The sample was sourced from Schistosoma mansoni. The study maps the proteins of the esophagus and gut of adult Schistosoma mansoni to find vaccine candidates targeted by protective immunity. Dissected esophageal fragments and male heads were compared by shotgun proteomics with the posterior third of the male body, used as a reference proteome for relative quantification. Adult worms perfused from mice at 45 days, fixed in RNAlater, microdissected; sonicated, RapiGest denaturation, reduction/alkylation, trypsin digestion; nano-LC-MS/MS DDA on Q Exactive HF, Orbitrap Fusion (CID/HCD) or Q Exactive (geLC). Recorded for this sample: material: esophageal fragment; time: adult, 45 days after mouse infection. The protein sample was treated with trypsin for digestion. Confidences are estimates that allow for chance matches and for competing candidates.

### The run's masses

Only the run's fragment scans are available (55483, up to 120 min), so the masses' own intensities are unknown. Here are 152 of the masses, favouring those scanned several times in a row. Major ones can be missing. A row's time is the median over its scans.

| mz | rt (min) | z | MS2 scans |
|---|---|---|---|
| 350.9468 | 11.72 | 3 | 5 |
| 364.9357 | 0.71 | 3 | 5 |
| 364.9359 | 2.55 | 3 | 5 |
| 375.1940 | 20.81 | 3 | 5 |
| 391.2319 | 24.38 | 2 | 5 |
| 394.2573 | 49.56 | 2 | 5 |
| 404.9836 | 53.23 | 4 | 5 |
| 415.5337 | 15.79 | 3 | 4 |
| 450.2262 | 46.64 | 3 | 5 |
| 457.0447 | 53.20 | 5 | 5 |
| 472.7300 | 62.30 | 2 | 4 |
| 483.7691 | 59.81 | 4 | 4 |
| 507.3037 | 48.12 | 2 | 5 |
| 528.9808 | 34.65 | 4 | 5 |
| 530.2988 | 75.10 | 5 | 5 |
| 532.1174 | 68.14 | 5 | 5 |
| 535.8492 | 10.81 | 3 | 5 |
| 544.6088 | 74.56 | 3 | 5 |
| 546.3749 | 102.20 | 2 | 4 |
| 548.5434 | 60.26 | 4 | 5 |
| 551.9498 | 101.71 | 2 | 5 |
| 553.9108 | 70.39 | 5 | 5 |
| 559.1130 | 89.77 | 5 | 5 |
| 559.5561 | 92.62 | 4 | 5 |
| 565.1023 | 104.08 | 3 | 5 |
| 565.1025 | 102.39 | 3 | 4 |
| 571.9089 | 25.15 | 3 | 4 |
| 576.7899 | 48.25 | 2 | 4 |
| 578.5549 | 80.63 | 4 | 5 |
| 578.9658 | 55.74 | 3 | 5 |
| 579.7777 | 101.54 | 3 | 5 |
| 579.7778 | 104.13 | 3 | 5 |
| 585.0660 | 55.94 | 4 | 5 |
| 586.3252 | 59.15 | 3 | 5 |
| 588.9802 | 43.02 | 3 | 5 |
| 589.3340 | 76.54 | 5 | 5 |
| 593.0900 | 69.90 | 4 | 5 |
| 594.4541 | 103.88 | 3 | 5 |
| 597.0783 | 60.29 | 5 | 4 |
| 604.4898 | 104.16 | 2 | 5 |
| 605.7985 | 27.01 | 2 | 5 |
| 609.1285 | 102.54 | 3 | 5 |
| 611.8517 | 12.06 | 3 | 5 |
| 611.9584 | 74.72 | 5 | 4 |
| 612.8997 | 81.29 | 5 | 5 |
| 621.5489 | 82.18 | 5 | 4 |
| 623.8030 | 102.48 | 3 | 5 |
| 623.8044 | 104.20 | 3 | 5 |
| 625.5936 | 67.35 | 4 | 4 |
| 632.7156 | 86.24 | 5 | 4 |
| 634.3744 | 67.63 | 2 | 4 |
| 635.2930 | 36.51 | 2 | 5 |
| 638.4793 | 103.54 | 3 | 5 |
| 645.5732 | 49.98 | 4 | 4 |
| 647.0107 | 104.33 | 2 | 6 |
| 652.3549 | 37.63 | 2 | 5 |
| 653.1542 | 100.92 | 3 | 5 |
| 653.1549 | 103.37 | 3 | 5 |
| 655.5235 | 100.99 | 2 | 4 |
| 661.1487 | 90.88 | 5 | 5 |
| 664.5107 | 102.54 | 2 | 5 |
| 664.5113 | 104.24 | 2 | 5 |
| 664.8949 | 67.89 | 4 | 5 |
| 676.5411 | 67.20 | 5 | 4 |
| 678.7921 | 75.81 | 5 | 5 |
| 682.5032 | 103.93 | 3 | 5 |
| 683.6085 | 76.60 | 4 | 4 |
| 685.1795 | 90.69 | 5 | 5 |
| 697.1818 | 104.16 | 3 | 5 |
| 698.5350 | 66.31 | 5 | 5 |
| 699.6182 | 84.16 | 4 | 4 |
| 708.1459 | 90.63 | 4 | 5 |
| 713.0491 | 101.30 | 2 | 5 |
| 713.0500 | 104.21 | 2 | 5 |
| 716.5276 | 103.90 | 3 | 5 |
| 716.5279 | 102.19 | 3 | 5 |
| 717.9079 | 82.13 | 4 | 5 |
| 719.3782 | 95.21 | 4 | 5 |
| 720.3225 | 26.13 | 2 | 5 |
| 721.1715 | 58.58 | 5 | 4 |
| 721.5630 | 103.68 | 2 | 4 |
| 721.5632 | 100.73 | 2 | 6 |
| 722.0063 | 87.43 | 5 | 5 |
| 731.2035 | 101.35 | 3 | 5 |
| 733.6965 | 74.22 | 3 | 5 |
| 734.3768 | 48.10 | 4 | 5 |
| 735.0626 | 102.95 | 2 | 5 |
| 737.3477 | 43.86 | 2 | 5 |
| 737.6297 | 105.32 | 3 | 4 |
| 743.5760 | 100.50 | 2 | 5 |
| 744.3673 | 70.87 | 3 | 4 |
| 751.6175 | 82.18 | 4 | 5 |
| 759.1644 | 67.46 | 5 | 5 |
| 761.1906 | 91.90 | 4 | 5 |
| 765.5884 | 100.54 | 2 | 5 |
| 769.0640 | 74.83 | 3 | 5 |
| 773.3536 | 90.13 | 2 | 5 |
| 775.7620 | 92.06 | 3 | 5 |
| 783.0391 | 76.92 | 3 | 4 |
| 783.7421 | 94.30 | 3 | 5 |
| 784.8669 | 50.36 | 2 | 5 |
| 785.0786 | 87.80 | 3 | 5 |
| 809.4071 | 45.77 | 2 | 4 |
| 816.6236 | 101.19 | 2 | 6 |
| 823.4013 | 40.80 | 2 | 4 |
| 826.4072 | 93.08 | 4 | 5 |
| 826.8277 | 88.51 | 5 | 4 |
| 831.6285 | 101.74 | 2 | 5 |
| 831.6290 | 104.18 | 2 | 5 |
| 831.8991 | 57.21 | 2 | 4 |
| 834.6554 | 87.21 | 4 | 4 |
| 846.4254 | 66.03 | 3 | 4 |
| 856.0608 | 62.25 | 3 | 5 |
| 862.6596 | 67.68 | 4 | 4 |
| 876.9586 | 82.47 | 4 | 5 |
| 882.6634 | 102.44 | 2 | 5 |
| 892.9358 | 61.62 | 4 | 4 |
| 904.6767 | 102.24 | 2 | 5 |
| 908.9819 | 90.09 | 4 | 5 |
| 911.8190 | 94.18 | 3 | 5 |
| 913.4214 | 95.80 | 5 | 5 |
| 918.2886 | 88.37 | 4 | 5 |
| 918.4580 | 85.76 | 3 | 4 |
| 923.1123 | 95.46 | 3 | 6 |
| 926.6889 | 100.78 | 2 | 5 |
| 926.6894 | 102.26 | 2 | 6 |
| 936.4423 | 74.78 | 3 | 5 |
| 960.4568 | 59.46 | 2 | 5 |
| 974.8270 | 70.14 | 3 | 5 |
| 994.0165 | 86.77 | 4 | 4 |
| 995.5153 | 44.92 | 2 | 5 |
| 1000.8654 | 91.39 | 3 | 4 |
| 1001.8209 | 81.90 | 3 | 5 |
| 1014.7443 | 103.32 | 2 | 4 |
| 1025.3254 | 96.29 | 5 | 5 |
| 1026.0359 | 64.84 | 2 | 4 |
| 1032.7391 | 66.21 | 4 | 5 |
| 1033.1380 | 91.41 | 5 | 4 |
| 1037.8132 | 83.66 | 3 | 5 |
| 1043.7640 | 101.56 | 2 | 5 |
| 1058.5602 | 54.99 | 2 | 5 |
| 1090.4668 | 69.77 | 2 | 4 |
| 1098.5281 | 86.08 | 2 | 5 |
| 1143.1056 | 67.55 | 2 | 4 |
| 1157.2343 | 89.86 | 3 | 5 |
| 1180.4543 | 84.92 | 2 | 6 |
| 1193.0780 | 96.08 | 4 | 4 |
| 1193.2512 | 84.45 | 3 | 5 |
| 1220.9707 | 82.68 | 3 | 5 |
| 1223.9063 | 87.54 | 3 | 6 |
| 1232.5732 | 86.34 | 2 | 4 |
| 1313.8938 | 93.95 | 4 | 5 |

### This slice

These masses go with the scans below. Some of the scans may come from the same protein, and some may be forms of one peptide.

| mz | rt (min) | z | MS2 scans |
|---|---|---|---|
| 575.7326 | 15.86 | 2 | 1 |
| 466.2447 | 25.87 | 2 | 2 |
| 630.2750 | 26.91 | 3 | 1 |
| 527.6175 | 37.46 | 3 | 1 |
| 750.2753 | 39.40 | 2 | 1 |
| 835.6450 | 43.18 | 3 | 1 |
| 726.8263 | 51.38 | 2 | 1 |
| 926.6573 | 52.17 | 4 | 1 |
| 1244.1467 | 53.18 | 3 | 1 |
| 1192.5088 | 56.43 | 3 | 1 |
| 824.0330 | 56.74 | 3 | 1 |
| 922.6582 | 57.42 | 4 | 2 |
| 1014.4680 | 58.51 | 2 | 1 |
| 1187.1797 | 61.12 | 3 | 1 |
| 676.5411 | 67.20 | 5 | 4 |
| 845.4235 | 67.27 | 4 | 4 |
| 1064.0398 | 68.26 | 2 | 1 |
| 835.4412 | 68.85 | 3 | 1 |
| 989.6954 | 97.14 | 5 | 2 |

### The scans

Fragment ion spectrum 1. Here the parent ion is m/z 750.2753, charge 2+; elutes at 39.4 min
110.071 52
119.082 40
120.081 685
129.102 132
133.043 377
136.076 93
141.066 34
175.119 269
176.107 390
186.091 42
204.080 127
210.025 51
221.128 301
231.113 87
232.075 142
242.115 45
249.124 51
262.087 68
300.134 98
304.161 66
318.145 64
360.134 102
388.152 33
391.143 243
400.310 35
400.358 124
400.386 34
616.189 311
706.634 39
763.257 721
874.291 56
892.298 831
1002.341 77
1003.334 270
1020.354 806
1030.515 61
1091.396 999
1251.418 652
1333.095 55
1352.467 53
Leading candidate: no confident match

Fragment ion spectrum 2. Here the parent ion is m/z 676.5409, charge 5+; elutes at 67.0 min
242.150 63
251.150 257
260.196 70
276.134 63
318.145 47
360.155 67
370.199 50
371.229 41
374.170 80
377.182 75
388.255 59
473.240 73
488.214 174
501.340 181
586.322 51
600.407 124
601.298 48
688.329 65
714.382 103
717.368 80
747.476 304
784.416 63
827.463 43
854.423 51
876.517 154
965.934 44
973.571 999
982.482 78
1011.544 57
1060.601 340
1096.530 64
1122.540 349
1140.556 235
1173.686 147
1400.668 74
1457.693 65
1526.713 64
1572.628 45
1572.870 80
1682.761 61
Leading candidate: HLHITDHQGTPYGSSSPDFQLSPEFVLQLK
P(correct): 99%
From: Putative profilin splice variant 4 (PFN1, G4VTE3)
Labelled peaks: 973.571 is y8; 1122.540 is b10-18; 1060.601 is y9; 747.476 is y6; 251.150 is b2; 1140.556 is b10; 501.340 is y4; 488.214 is int PDFQ; 876.517 is y7; 1173.686 is y10; 600.407 is y5; 714.382 is int PEFVLQ; 374.170 is int PEF; 717.368 is b6; 982.482 is b8; 1400.668 is b12; 473.240 is int PEFV; 260.196 is y2; 360.155 is int PDF; 688.329 is int PDFQLS; 1457.693 is b13; 1526.713 is b14-18; 276.134 is int FQ; 242.150 is int QL; 388.255 is y3; 854.423 is b7; 586.322 is int PEFVL; 370.199 is b3-18; 601.298 is int PDFQL; 318.145 is int PYG; 965.934 is b18^2+; 371.229 is y3-17

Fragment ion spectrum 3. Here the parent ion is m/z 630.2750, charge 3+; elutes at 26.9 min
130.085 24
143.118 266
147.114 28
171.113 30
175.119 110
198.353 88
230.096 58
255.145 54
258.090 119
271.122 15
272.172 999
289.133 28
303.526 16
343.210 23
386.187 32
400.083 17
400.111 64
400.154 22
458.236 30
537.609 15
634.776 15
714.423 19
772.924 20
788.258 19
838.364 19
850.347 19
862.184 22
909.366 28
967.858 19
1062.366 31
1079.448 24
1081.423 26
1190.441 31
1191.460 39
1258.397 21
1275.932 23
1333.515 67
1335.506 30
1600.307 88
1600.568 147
Leading candidate: GIPC[+57.0215]KPC[+57.0215]DC[+57.0215]SNNVDPR
P(correct): 90%
From: Putative laminin gamma-1 chain (A0A3Q0KS26)
Labelled peaks: 272.172 is y2; 143.118 is a2; 258.090 is int PC[+57.0215]; 175.119 is y1; 1333.515 is y11; 230.096 is int PC[+57.0215]-28; 255.145 is y2-17; 386.187 is int PC[+57.0215]K; 171.113 is b2; 289.133 is int C[+57.0215]K

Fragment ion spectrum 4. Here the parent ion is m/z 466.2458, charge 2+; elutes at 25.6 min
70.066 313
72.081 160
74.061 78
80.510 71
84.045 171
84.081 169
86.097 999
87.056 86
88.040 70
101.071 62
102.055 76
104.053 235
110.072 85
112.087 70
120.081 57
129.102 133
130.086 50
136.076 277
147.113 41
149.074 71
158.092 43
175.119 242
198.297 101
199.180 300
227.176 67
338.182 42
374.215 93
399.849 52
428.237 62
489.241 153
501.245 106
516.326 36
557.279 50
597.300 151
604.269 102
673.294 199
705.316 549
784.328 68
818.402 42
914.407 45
Leading candidate: LLTDDAQR
P(correct): 99%
From: Putative laminin gamma-1 chain (A0A3Q0KS26)
Labelled peaks: 86.097 is imm. L/I; 705.316 is y6; 199.180 is a2; 175.119 is y1; 84.045 is imm. Q-17; 489.241 is y4; 604.269 is y5; 374.215 is y3; 74.061 is imm. T; 112.087 is imm. R-17; 88.040 is imm. D; 227.176 is b2; 101.071 is imm. Q; 158.092 is y1-17; 818.402 is y7

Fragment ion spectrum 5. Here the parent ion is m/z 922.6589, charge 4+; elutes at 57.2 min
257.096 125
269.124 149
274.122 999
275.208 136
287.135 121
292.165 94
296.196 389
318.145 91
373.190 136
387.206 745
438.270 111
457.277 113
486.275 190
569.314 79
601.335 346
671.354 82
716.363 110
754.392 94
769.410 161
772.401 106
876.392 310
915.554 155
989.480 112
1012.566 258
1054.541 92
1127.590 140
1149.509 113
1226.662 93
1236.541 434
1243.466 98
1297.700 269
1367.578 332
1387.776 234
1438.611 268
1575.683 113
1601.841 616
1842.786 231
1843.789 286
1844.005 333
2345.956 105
Leading candidate: LC[+57.0215]LVGQTIDDNLNNC[+57.0215]NPGNHAMSC[+57.0215]IC[+57.0215]DYYKK
P(correct): 99%
From: Putative profilin splice variant 4 (PFN1, G4VTE3)
Labelled peaks: 274.122 is b2; 387.206 is b3; 1236.541 is y9; 601.335 is y4; 1367.578 is y10; 876.392 is y6; 1843.789 is y15; 1438.611 is y11; 486.275 is b4; 269.124 is int NPG; 373.190 is int C[+57.0215]LV; 275.208 is y2; 287.135 is int GQT; 1149.509 is y8; 1575.683 is y12; 989.480 is y7; 438.270 is y3; 716.363 is y5; 772.401 is b7; 2345.956 is y19; 754.392 is b7-18; 292.165 is int YK; 671.354 is b6

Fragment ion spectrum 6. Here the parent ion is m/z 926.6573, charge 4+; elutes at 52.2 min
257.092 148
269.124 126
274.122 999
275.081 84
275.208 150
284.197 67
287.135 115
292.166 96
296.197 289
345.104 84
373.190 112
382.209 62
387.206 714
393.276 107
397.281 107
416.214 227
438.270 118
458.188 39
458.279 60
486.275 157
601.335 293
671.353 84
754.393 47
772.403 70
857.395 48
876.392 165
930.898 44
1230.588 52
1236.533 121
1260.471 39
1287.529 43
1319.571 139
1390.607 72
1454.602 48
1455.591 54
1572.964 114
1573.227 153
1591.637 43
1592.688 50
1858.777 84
Compared with scan 5, the neutral mass is about 15.99 Da heavier. Recurring here: scan 5's b4, b6, b7, y2, y3, y4, y6 and y9. Moved by the same mass: scan 5's y11 to 1454.602.
Leading candidate: LC[+57.0215]LVGQTIDDNLNNC[+57.0215]NPGNHAM[+15.9949]SC[+57.0215]IC[+57.0215]DYYKK
P(correct): 90%
From: Putative profilin splice variant 4 (PFN1, G4VTE3)
Labelled peaks: 274.122 is b2; 387.206 is b3; 601.335 is y4; 876.392 is y6; 486.275 is b4; 275.208 is y2; 1319.571 is y10-64; 269.124 is int NPG; 1236.533 is y9; 438.270 is y3; 287.135 is int GQT; 373.190 is int C[+57.0215]LV; 292.166 is int YK; 671.353 is b6; 275.081 is int NC[+57.0215]; 345.104 is int DDN; 1390.607 is y11-64; 772.403 is b7; 458.279 is a4; 1454.602 is y11; 754.393 is b7-18; 458.188 is int IDDN

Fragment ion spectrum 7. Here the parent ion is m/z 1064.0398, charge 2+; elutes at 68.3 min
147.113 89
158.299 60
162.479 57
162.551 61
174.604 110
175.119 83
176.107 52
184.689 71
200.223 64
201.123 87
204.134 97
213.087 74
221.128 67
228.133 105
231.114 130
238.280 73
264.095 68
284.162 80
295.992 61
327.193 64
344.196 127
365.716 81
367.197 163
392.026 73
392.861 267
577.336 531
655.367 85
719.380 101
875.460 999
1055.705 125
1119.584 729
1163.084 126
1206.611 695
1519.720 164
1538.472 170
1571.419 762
Leading candidate: FTISTEELSPFPNSPLYGK
P(correct): 90%
From: Putative mitochondrial 39S ribosomal protein L27 (L27mt) (MRP-L27) (G4VRH7)
Labelled peaks: 875.460 is y8; 1119.584 is y10; 1206.611 is y11; 577.336 is y5; 367.197 is y3; 231.114 is b2-18; 344.196 is b3-18; 204.134 is y2; 147.113 is y1; 201.123 is int IS; 221.128 is a2

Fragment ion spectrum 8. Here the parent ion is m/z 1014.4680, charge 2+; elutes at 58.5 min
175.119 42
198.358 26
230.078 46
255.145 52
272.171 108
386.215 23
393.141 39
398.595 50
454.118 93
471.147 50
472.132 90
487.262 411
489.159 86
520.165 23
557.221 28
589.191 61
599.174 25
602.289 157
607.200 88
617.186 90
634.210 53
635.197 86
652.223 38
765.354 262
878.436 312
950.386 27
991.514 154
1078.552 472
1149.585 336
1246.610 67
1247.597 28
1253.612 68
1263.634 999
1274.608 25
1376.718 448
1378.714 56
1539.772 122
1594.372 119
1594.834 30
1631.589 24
Leading candidate: SGDNDYINASLLYDTNPR
P(correct): 99%
From: Putative receptor protein tyrosine phosphatase n,(Ia2) (A0A3Q0KPQ9)
Labelled peaks: 1263.634 is y11; 1078.552 is y9; 1376.718 is y12; 487.262 is y4; 1149.585 is y10; 878.436 is y7; 765.354 is y6; 602.289 is y5; 991.514 is y8; 1539.772 is y13; 272.171 is y2; 472.132 is b5-17; 635.197 is b6-17; 489.159 is b5; 1246.610 is y11-17; 634.210 is b6-18; 255.145 is y2-17; 471.147 is b5-18; 230.078 is int DN; 175.119 is y1; 393.141 is int NDY; 652.223 is b6; 950.386 is b9; 386.215 is y3

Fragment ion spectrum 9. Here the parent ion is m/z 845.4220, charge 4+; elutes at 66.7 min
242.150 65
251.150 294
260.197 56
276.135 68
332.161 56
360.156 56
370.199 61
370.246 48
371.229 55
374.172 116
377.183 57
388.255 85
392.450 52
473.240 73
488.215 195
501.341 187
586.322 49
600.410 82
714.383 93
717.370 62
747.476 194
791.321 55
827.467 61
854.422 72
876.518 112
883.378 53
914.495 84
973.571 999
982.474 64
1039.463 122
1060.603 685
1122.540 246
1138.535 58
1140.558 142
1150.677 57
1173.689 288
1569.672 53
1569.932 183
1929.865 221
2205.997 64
Same neutral mass as scan 2, at another charge and at about the same time. The peaks in common include that scan's y3, y4, y5, y6, y7, y8, y9 and y10.
Leading candidate: HLHITDHQGTPYGSSSPDFQLSPEFVLQLK
P(correct): 99%
From: Putative profilin splice variant 4 (PFN1, G4VTE3)
Labelled peaks: 973.571 is y8; 1060.603 is y9; 251.150 is b2; 1173.689 is y10; 1122.540 is b10-18; 488.215 is int PDFQ; 747.476 is y6; 501.341 is y4; 1140.558 is b10; 1039.463 is b19^2+; 374.172 is int PEF; 876.518 is y7; 714.383 is int PEFVLQ; 388.255 is y3; 600.410 is y5; 473.240 is int PEFV; 854.422 is b7; 276.135 is int FQ; 242.150 is int QL; 2205.997 is b20; 982.474 is b8; 717.370 is b6; 370.199 is b3-18; 260.197 is y2; 360.156 is int PDF; 371.229 is y3-17; 586.322 is int PEFVL; 370.246 is y3-18

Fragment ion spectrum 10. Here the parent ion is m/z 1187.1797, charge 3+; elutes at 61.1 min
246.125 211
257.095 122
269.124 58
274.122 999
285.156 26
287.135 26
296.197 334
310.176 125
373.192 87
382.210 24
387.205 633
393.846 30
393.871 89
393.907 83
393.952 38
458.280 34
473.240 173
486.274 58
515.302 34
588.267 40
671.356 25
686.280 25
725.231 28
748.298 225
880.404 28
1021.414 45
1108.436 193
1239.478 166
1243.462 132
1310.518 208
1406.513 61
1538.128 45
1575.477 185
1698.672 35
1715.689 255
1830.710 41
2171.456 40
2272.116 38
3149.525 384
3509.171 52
Relative to scan 5, this peptide measures about 128.09 Da lighter. The peaks in common include scan 5's b2, b3, b4 and b6. Shifted by that mass: scan 5's y3 to 310.176 (y2 here), y4 to 473.240 (y3 here), y5 to 588.267 (y4 here), y6 to 748.298 (y5 here), y8 to 1021.414 (y7 here).
Leading candidate: LC[+57.0215]LVGQTIDDNLNNC[+57.0215]NPGNHAMSC[+57.0215]IC[+57.0215]DYYK
P(correct): 90%
From: Putative profilin splice variant 4 (PFN1, G4VTE3)
Labelled peaks: 274.122 is b2; 387.205 is b3; 1715.689 is y14; 748.298 is y5; 246.125 is a2; 1310.518 is y10; 1108.436 is y8; 473.240 is y3; 1239.478 is y9; 310.176 is y2; 373.192 is int C[+57.0215]LV; 486.274 is b4; 269.124 is int NPG; 1021.414 is y7; 588.267 is y4; 1698.672 is y14-17; 458.280 is a4; 287.135 is int GQT; 285.156 is int VGQ; 671.356 is b6

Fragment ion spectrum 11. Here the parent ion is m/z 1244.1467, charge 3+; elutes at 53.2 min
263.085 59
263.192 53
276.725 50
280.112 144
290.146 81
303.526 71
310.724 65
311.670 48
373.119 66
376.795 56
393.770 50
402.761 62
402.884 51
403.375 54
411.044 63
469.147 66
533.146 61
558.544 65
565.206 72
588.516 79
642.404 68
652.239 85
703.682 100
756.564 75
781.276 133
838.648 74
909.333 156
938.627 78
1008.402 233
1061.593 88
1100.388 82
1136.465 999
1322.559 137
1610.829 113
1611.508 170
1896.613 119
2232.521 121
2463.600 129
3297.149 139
Leading candidate: C[+57.0215]FDGFYGFHTGQGC[+57.0215]QPC[+57.0215]DC[+57.0215]NSVGAVQESC[+57.0215]DDR
P(correct): 90%
From: Putative laminin gamma-1 chain (A0A3Q0KS26)
Labelled peaks: 1136.465 is y10; 1008.402 is y8; 909.333 is y7; 280.112 is a2; 1322.559 is y12; 781.276 is y6; 652.239 is y5; 290.146 is y2; 565.206 is y4; 373.119 is int PC[+57.0215]D; 533.146 is int PC[+57.0215]DC[+57.0215]

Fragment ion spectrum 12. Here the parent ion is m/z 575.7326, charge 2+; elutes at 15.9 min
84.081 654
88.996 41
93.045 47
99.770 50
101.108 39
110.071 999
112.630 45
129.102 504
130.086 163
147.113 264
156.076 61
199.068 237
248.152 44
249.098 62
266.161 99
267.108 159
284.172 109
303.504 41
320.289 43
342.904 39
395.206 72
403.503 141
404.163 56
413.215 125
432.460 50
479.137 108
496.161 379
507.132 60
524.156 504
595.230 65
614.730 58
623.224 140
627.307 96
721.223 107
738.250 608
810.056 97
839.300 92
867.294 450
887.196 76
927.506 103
Leading candidate: C[+57.0215]EN[-17.0265]HVDEHK
P(correct): 70%
From: Putative profilin splice variant 4 (PFN1, G4VTE3), if the peptide is right
Labelled peaks: 110.071 is imm. H; 84.081 is imm. K-17; 738.250 is b6; 524.156 is b4; 129.102 is y1-18; 867.294 is b7; 496.161 is a4; 147.113 is y1; 130.086 is y1-17; 267.108 is int EH; 623.224 is b5; 413.215 is y3; 284.172 is y2; 721.223 is b6-17; 266.161 is y2-18; 627.307 is y5; 839.300 is a7; 395.206 is y3-18; 595.230 is a5; 249.098 is int EH-18; 507.132 is b4-17; 101.108 is imm. K

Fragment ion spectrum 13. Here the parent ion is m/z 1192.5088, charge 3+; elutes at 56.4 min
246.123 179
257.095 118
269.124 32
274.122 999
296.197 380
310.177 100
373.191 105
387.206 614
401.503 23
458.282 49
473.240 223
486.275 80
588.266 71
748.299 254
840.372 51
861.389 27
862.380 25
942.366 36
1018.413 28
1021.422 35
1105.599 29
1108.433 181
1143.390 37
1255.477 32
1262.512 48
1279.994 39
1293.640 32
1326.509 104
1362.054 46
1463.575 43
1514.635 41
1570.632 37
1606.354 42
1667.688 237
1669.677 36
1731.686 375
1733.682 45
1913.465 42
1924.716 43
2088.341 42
Relative to scan 10, this peptide measures about 15.99 Da heavier. Shared peaks include that scan's b3, b4, y2, y3, y4, y5, y7 and y8. Moved by the same mass: scan 10's y9 to 1255.477, y10 to 1326.509, y14 to 1731.686.
Leading candidate: LC[+57.0215]LVGQTIDDNLNNC[+57.0215]NPGNHAM[+15.9949]SC[+57.0215]IC[+57.0215]DYYK
P(correct): 90%
From: Putative profilin splice variant 4 (PFN1, G4VTE3)
Labelled peaks: 274.122 is b2; 387.206 is b3; 1731.686 is y14; 748.299 is y5; 1667.688 is y14-64; 473.240 is y3; 1108.433 is y8; 373.191 is int C[+57.0215]LV; 1326.509 is y10; 310.177 is y2; 486.275 is b4; 588.266 is y4; 458.282 is a4; 1262.512 is y10-64; 1463.575 is y11; 1279.994 is y21-17^2+; 1570.632 is y13-64; 1021.422 is y7; 1255.477 is y9; 269.124 is int NPG; 861.389 is y6

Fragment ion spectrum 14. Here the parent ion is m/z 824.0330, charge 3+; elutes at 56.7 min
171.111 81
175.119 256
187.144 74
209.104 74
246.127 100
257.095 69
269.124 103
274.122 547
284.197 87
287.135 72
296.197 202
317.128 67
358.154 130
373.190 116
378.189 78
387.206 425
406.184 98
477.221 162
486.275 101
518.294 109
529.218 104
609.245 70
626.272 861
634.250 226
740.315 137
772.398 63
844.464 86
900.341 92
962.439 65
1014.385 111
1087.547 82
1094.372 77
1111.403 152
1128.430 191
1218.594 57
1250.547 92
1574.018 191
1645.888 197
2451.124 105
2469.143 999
Relative to scan 10, the neutral mass is about 1089.44 Da lighter. Shared peaks include scan 10's b2, b3 and b4.
Leading candidate: LC[+57.0215]LVGQTIDDNLNNC[+57.0215]NPGNHAM
P(correct): 99%
From: Putative profilin splice variant 4 (PFN1, G4VTE3)
Labelled peaks: 626.272 is y6; 274.122 is b2; 387.206 is b3; 1128.430 is y10; 477.221 is int PGNHA; 1111.403 is y10-17; 740.315 is y7; 358.154 is y3; 373.190 is int C[+57.0215]LV; 1014.385 is y9; 529.218 is y5; 269.124 is int NPG; 486.275 is b4; 246.127 is a2; 406.184 is int PGNH; 900.341 is y8; 209.104 is int HA; 287.135 is int GQT; 609.245 is y6-17; 772.398 is b7

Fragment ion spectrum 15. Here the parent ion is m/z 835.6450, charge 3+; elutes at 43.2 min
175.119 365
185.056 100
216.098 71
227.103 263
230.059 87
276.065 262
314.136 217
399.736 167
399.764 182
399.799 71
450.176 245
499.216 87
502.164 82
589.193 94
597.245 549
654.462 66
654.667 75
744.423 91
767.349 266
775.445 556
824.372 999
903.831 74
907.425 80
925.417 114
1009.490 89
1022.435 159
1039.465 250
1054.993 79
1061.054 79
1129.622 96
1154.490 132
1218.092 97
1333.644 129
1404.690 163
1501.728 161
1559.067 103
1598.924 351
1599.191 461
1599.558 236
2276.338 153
Leading candidate: C[+57.0215]DPESGQC[+57.0215]EC[+57.0215]QDNTGGLFC[+57.0215]DR
P(correct): 99%
From: Putative laminin gamma-1 chain (A0A3Q0KS26)
Labelled peaks: 824.372 is y7; 597.245 is y4; 175.119 is y1; 767.349 is y6; 227.103 is int PE; 276.065 is b2; 1039.465 is y9; 450.176 is y3; 314.136 is int PES; 1022.435 is y9-17; 1154.490 is y10; 925.417 is y8; 589.193 is b5; 499.216 is int PESGQ; 502.164 is b4; 216.098 is int NT

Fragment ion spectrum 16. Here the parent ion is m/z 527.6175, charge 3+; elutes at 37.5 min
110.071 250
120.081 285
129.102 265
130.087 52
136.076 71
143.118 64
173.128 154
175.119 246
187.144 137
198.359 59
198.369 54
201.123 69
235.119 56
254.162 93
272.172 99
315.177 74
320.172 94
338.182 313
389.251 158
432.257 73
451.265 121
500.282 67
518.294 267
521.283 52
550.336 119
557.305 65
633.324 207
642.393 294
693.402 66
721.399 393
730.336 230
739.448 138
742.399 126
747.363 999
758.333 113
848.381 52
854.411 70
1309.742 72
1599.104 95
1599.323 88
Leading candidate: ISHIVNGINDETIR
P(correct): 99%
From: Putative laminin gamma-1 chain (A0A3Q0KS26)
Labelled peaks: 747.363 is y6; 721.399 is b7; 338.182 is b3; 518.294 is y4; 110.071 is imm. H; 175.119 is y1; 730.336 is y6-17; 633.324 is y5; 389.251 is y3; 173.128 is a2; 451.265 is b4; 550.336 is b5; 320.172 is b3-18; 201.123 is b2; 500.282 is y4-18; 693.402 is a7

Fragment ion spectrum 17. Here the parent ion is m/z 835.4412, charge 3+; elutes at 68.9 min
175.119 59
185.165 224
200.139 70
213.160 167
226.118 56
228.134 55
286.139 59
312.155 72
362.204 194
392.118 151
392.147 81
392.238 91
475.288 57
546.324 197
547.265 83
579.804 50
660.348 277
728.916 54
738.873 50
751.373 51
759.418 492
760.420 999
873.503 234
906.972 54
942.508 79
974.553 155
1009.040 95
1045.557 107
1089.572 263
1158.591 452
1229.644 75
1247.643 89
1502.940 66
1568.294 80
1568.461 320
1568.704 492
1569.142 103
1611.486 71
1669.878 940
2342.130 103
Leading candidate: VLYFHVPSSAGVSADTIVDALNTK
P(correct): 99%
From: Putative receptor protein tyrosine phosphatase n,(Ia2) (A0A3Q0KPQ9)
Labelled peaks: 760.420 is y7; 759.418 is b6; 1158.591 is b11; 660.348 is b5; 1089.572 is y10; 873.503 is y8; 185.165 is a2; 546.324 is y5; 362.204 is y3; 213.160 is b2; 974.553 is y9; 1247.643 is y12; 547.265 is int YFHV; 1229.644 is y12-18; 200.139 is int LN-28; 286.139 is int VDA; 475.288 is y4; 228.134 is int LN; 579.804 is b11^2+

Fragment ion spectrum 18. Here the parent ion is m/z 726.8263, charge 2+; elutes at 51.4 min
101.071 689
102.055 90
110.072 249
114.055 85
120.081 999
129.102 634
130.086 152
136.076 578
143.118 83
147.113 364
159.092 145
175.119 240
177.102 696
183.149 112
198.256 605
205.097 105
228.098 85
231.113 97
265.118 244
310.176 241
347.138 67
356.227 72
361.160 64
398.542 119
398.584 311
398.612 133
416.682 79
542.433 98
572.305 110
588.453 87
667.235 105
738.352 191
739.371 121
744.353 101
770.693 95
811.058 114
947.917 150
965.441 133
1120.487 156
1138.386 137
Leading candidate: GFQFNDGDYVYK
P(correct): 99%
From: Putative mitochondrial 39S ribosomal protein L27 (L27mt) (MRP-L27) (G4VRH7)
Labelled peaks: 120.081 is imm. F; 177.102 is a2; 101.071 is imm. Q; 129.102 is y1-18; 136.076 is imm. Y; 147.113 is y1; 310.176 is y2; 1120.487 is y9; 130.086 is y1-17; 572.305 is y4; 205.097 is b2; 744.353 is y6

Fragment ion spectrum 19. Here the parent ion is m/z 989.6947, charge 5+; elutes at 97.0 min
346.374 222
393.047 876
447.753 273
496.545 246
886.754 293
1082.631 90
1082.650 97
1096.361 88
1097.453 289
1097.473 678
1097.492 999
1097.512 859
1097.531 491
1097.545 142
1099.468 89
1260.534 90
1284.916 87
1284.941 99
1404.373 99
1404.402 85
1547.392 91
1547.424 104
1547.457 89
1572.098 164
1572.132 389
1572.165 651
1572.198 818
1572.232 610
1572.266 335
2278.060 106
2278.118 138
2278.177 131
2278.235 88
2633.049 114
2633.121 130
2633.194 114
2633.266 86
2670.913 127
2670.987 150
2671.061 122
Leading candidate: no confident match

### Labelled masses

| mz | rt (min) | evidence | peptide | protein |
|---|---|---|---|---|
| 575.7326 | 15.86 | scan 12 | C[+57.0215]EN[-17.0265]HVDEHK (uncertain) | PFN1, if the peptide is right |
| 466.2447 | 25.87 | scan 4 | LLTDDAQR | Putative laminin gamma-1 chain (A0A3Q0KS26) |
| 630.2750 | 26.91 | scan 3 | GIPC[+57.0215]KPC[+57.0215]DC[+57.0215]SNNVDPR | Putative laminin gamma-1 chain (A0A3Q0KS26) |
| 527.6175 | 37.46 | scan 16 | ISHIVNGINDETIR | Putative laminin gamma-1 chain (A0A3Q0KS26) |
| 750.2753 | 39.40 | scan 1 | unassigned | - |
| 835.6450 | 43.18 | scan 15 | C[+57.0215]DPESGQC[+57.0215]EC[+57.0215]QDNTGGLFC[+57.0215]DR | Putative laminin gamma-1 chain (A0A3Q0KS26) |
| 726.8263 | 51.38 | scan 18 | GFQFNDGDYVYK | Putative mitochondrial 39S ribosomal protein L27 (L27mt) (MRP-L27) (G4VRH7) |
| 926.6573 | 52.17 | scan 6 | LC[+57.0215]LVGQTIDDNLNNC[+57.0215]NPGNHAM[+15.9949]SC[+57.0215]IC[+57.0215]DYYKK | PFN1 |
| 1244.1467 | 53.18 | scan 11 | C[+57.0215]FDGFYGFHTGQGC[+57.0215]QPC[+57.0215]DC[+57.0215]NSVGAVQESC[+57.0215]DDR | Putative laminin gamma-1 chain (A0A3Q0KS26) |
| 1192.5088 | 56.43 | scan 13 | LC[+57.0215]LVGQTIDDNLNNC[+57.0215]NPGNHAM[+15.9949]SC[+57.0215]IC[+57.0215]DYYK | PFN1 |
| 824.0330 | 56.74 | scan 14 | LC[+57.0215]LVGQTIDDNLNNC[+57.0215]NPGNHAM | PFN1 |
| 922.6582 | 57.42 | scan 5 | LC[+57.0215]LVGQTIDDNLNNC[+57.0215]NPGNHAMSC[+57.0215]IC[+57.0215]DYYKK | PFN1 |
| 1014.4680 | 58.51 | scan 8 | SGDNDYINASLLYDTNPR | Putative receptor protein tyrosine phosphatase n,(Ia2) (A0A3Q0KPQ9) |
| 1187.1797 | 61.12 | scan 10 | LC[+57.0215]LVGQTIDDNLNNC[+57.0215]NPGNHAMSC[+57.0215]IC[+57.0215]DYYK | PFN1 |
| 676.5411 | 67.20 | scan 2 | HLHITDHQGTPYGSSSPDFQLSPEFVLQLK | PFN1 |
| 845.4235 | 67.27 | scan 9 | HLHITDHQGTPYGSSSPDFQLSPEFVLQLK | PFN1 |
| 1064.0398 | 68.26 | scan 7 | FTISTEELSPFPNSPLYGK | Putative mitochondrial 39S ribosomal protein L27 (L27mt) (MRP-L27) (G4VRH7) |
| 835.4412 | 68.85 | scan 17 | VLYFHVPSSAGVSADTIVDALNTK | Putative receptor protein tyrosine phosphatase n,(Ia2) (A0A3Q0KPQ9) |
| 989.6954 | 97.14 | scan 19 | unassigned | - |

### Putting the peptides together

- Scans 2, 5, 6, 9, 10, 13 and 14: 4 peptides of Putative profilin splice variant 4 (PFN1, G4VTE3). These scans cover residues 21-50 and 95-125 of its 128 residues. Scan 12 may belong here too.
- Scans 3, 4, 11, 15 and 16: 5 peptides of Putative laminin gamma-1 chain (A0A3Q0KS26). These scans cover residues 637-657, 727-742, 837-868, 1080-1087 and 1406-1419 of its 1555 residues.
- Scans 7 and 18: 2 peptides of Putative mitochondrial 39S ribosomal protein L27 (L27mt) (MRP-L27) (G4VRH7). These scans cover residues 50-61 and 96-114 of its 143 residues.
- Scans 8 and 17: 2 peptides of Putative receptor protein tyrosine phosphatase n,(Ia2) (A0A3Q0KPQ9). These scans cover residues 344-367 and 577-594 of its 806 residues.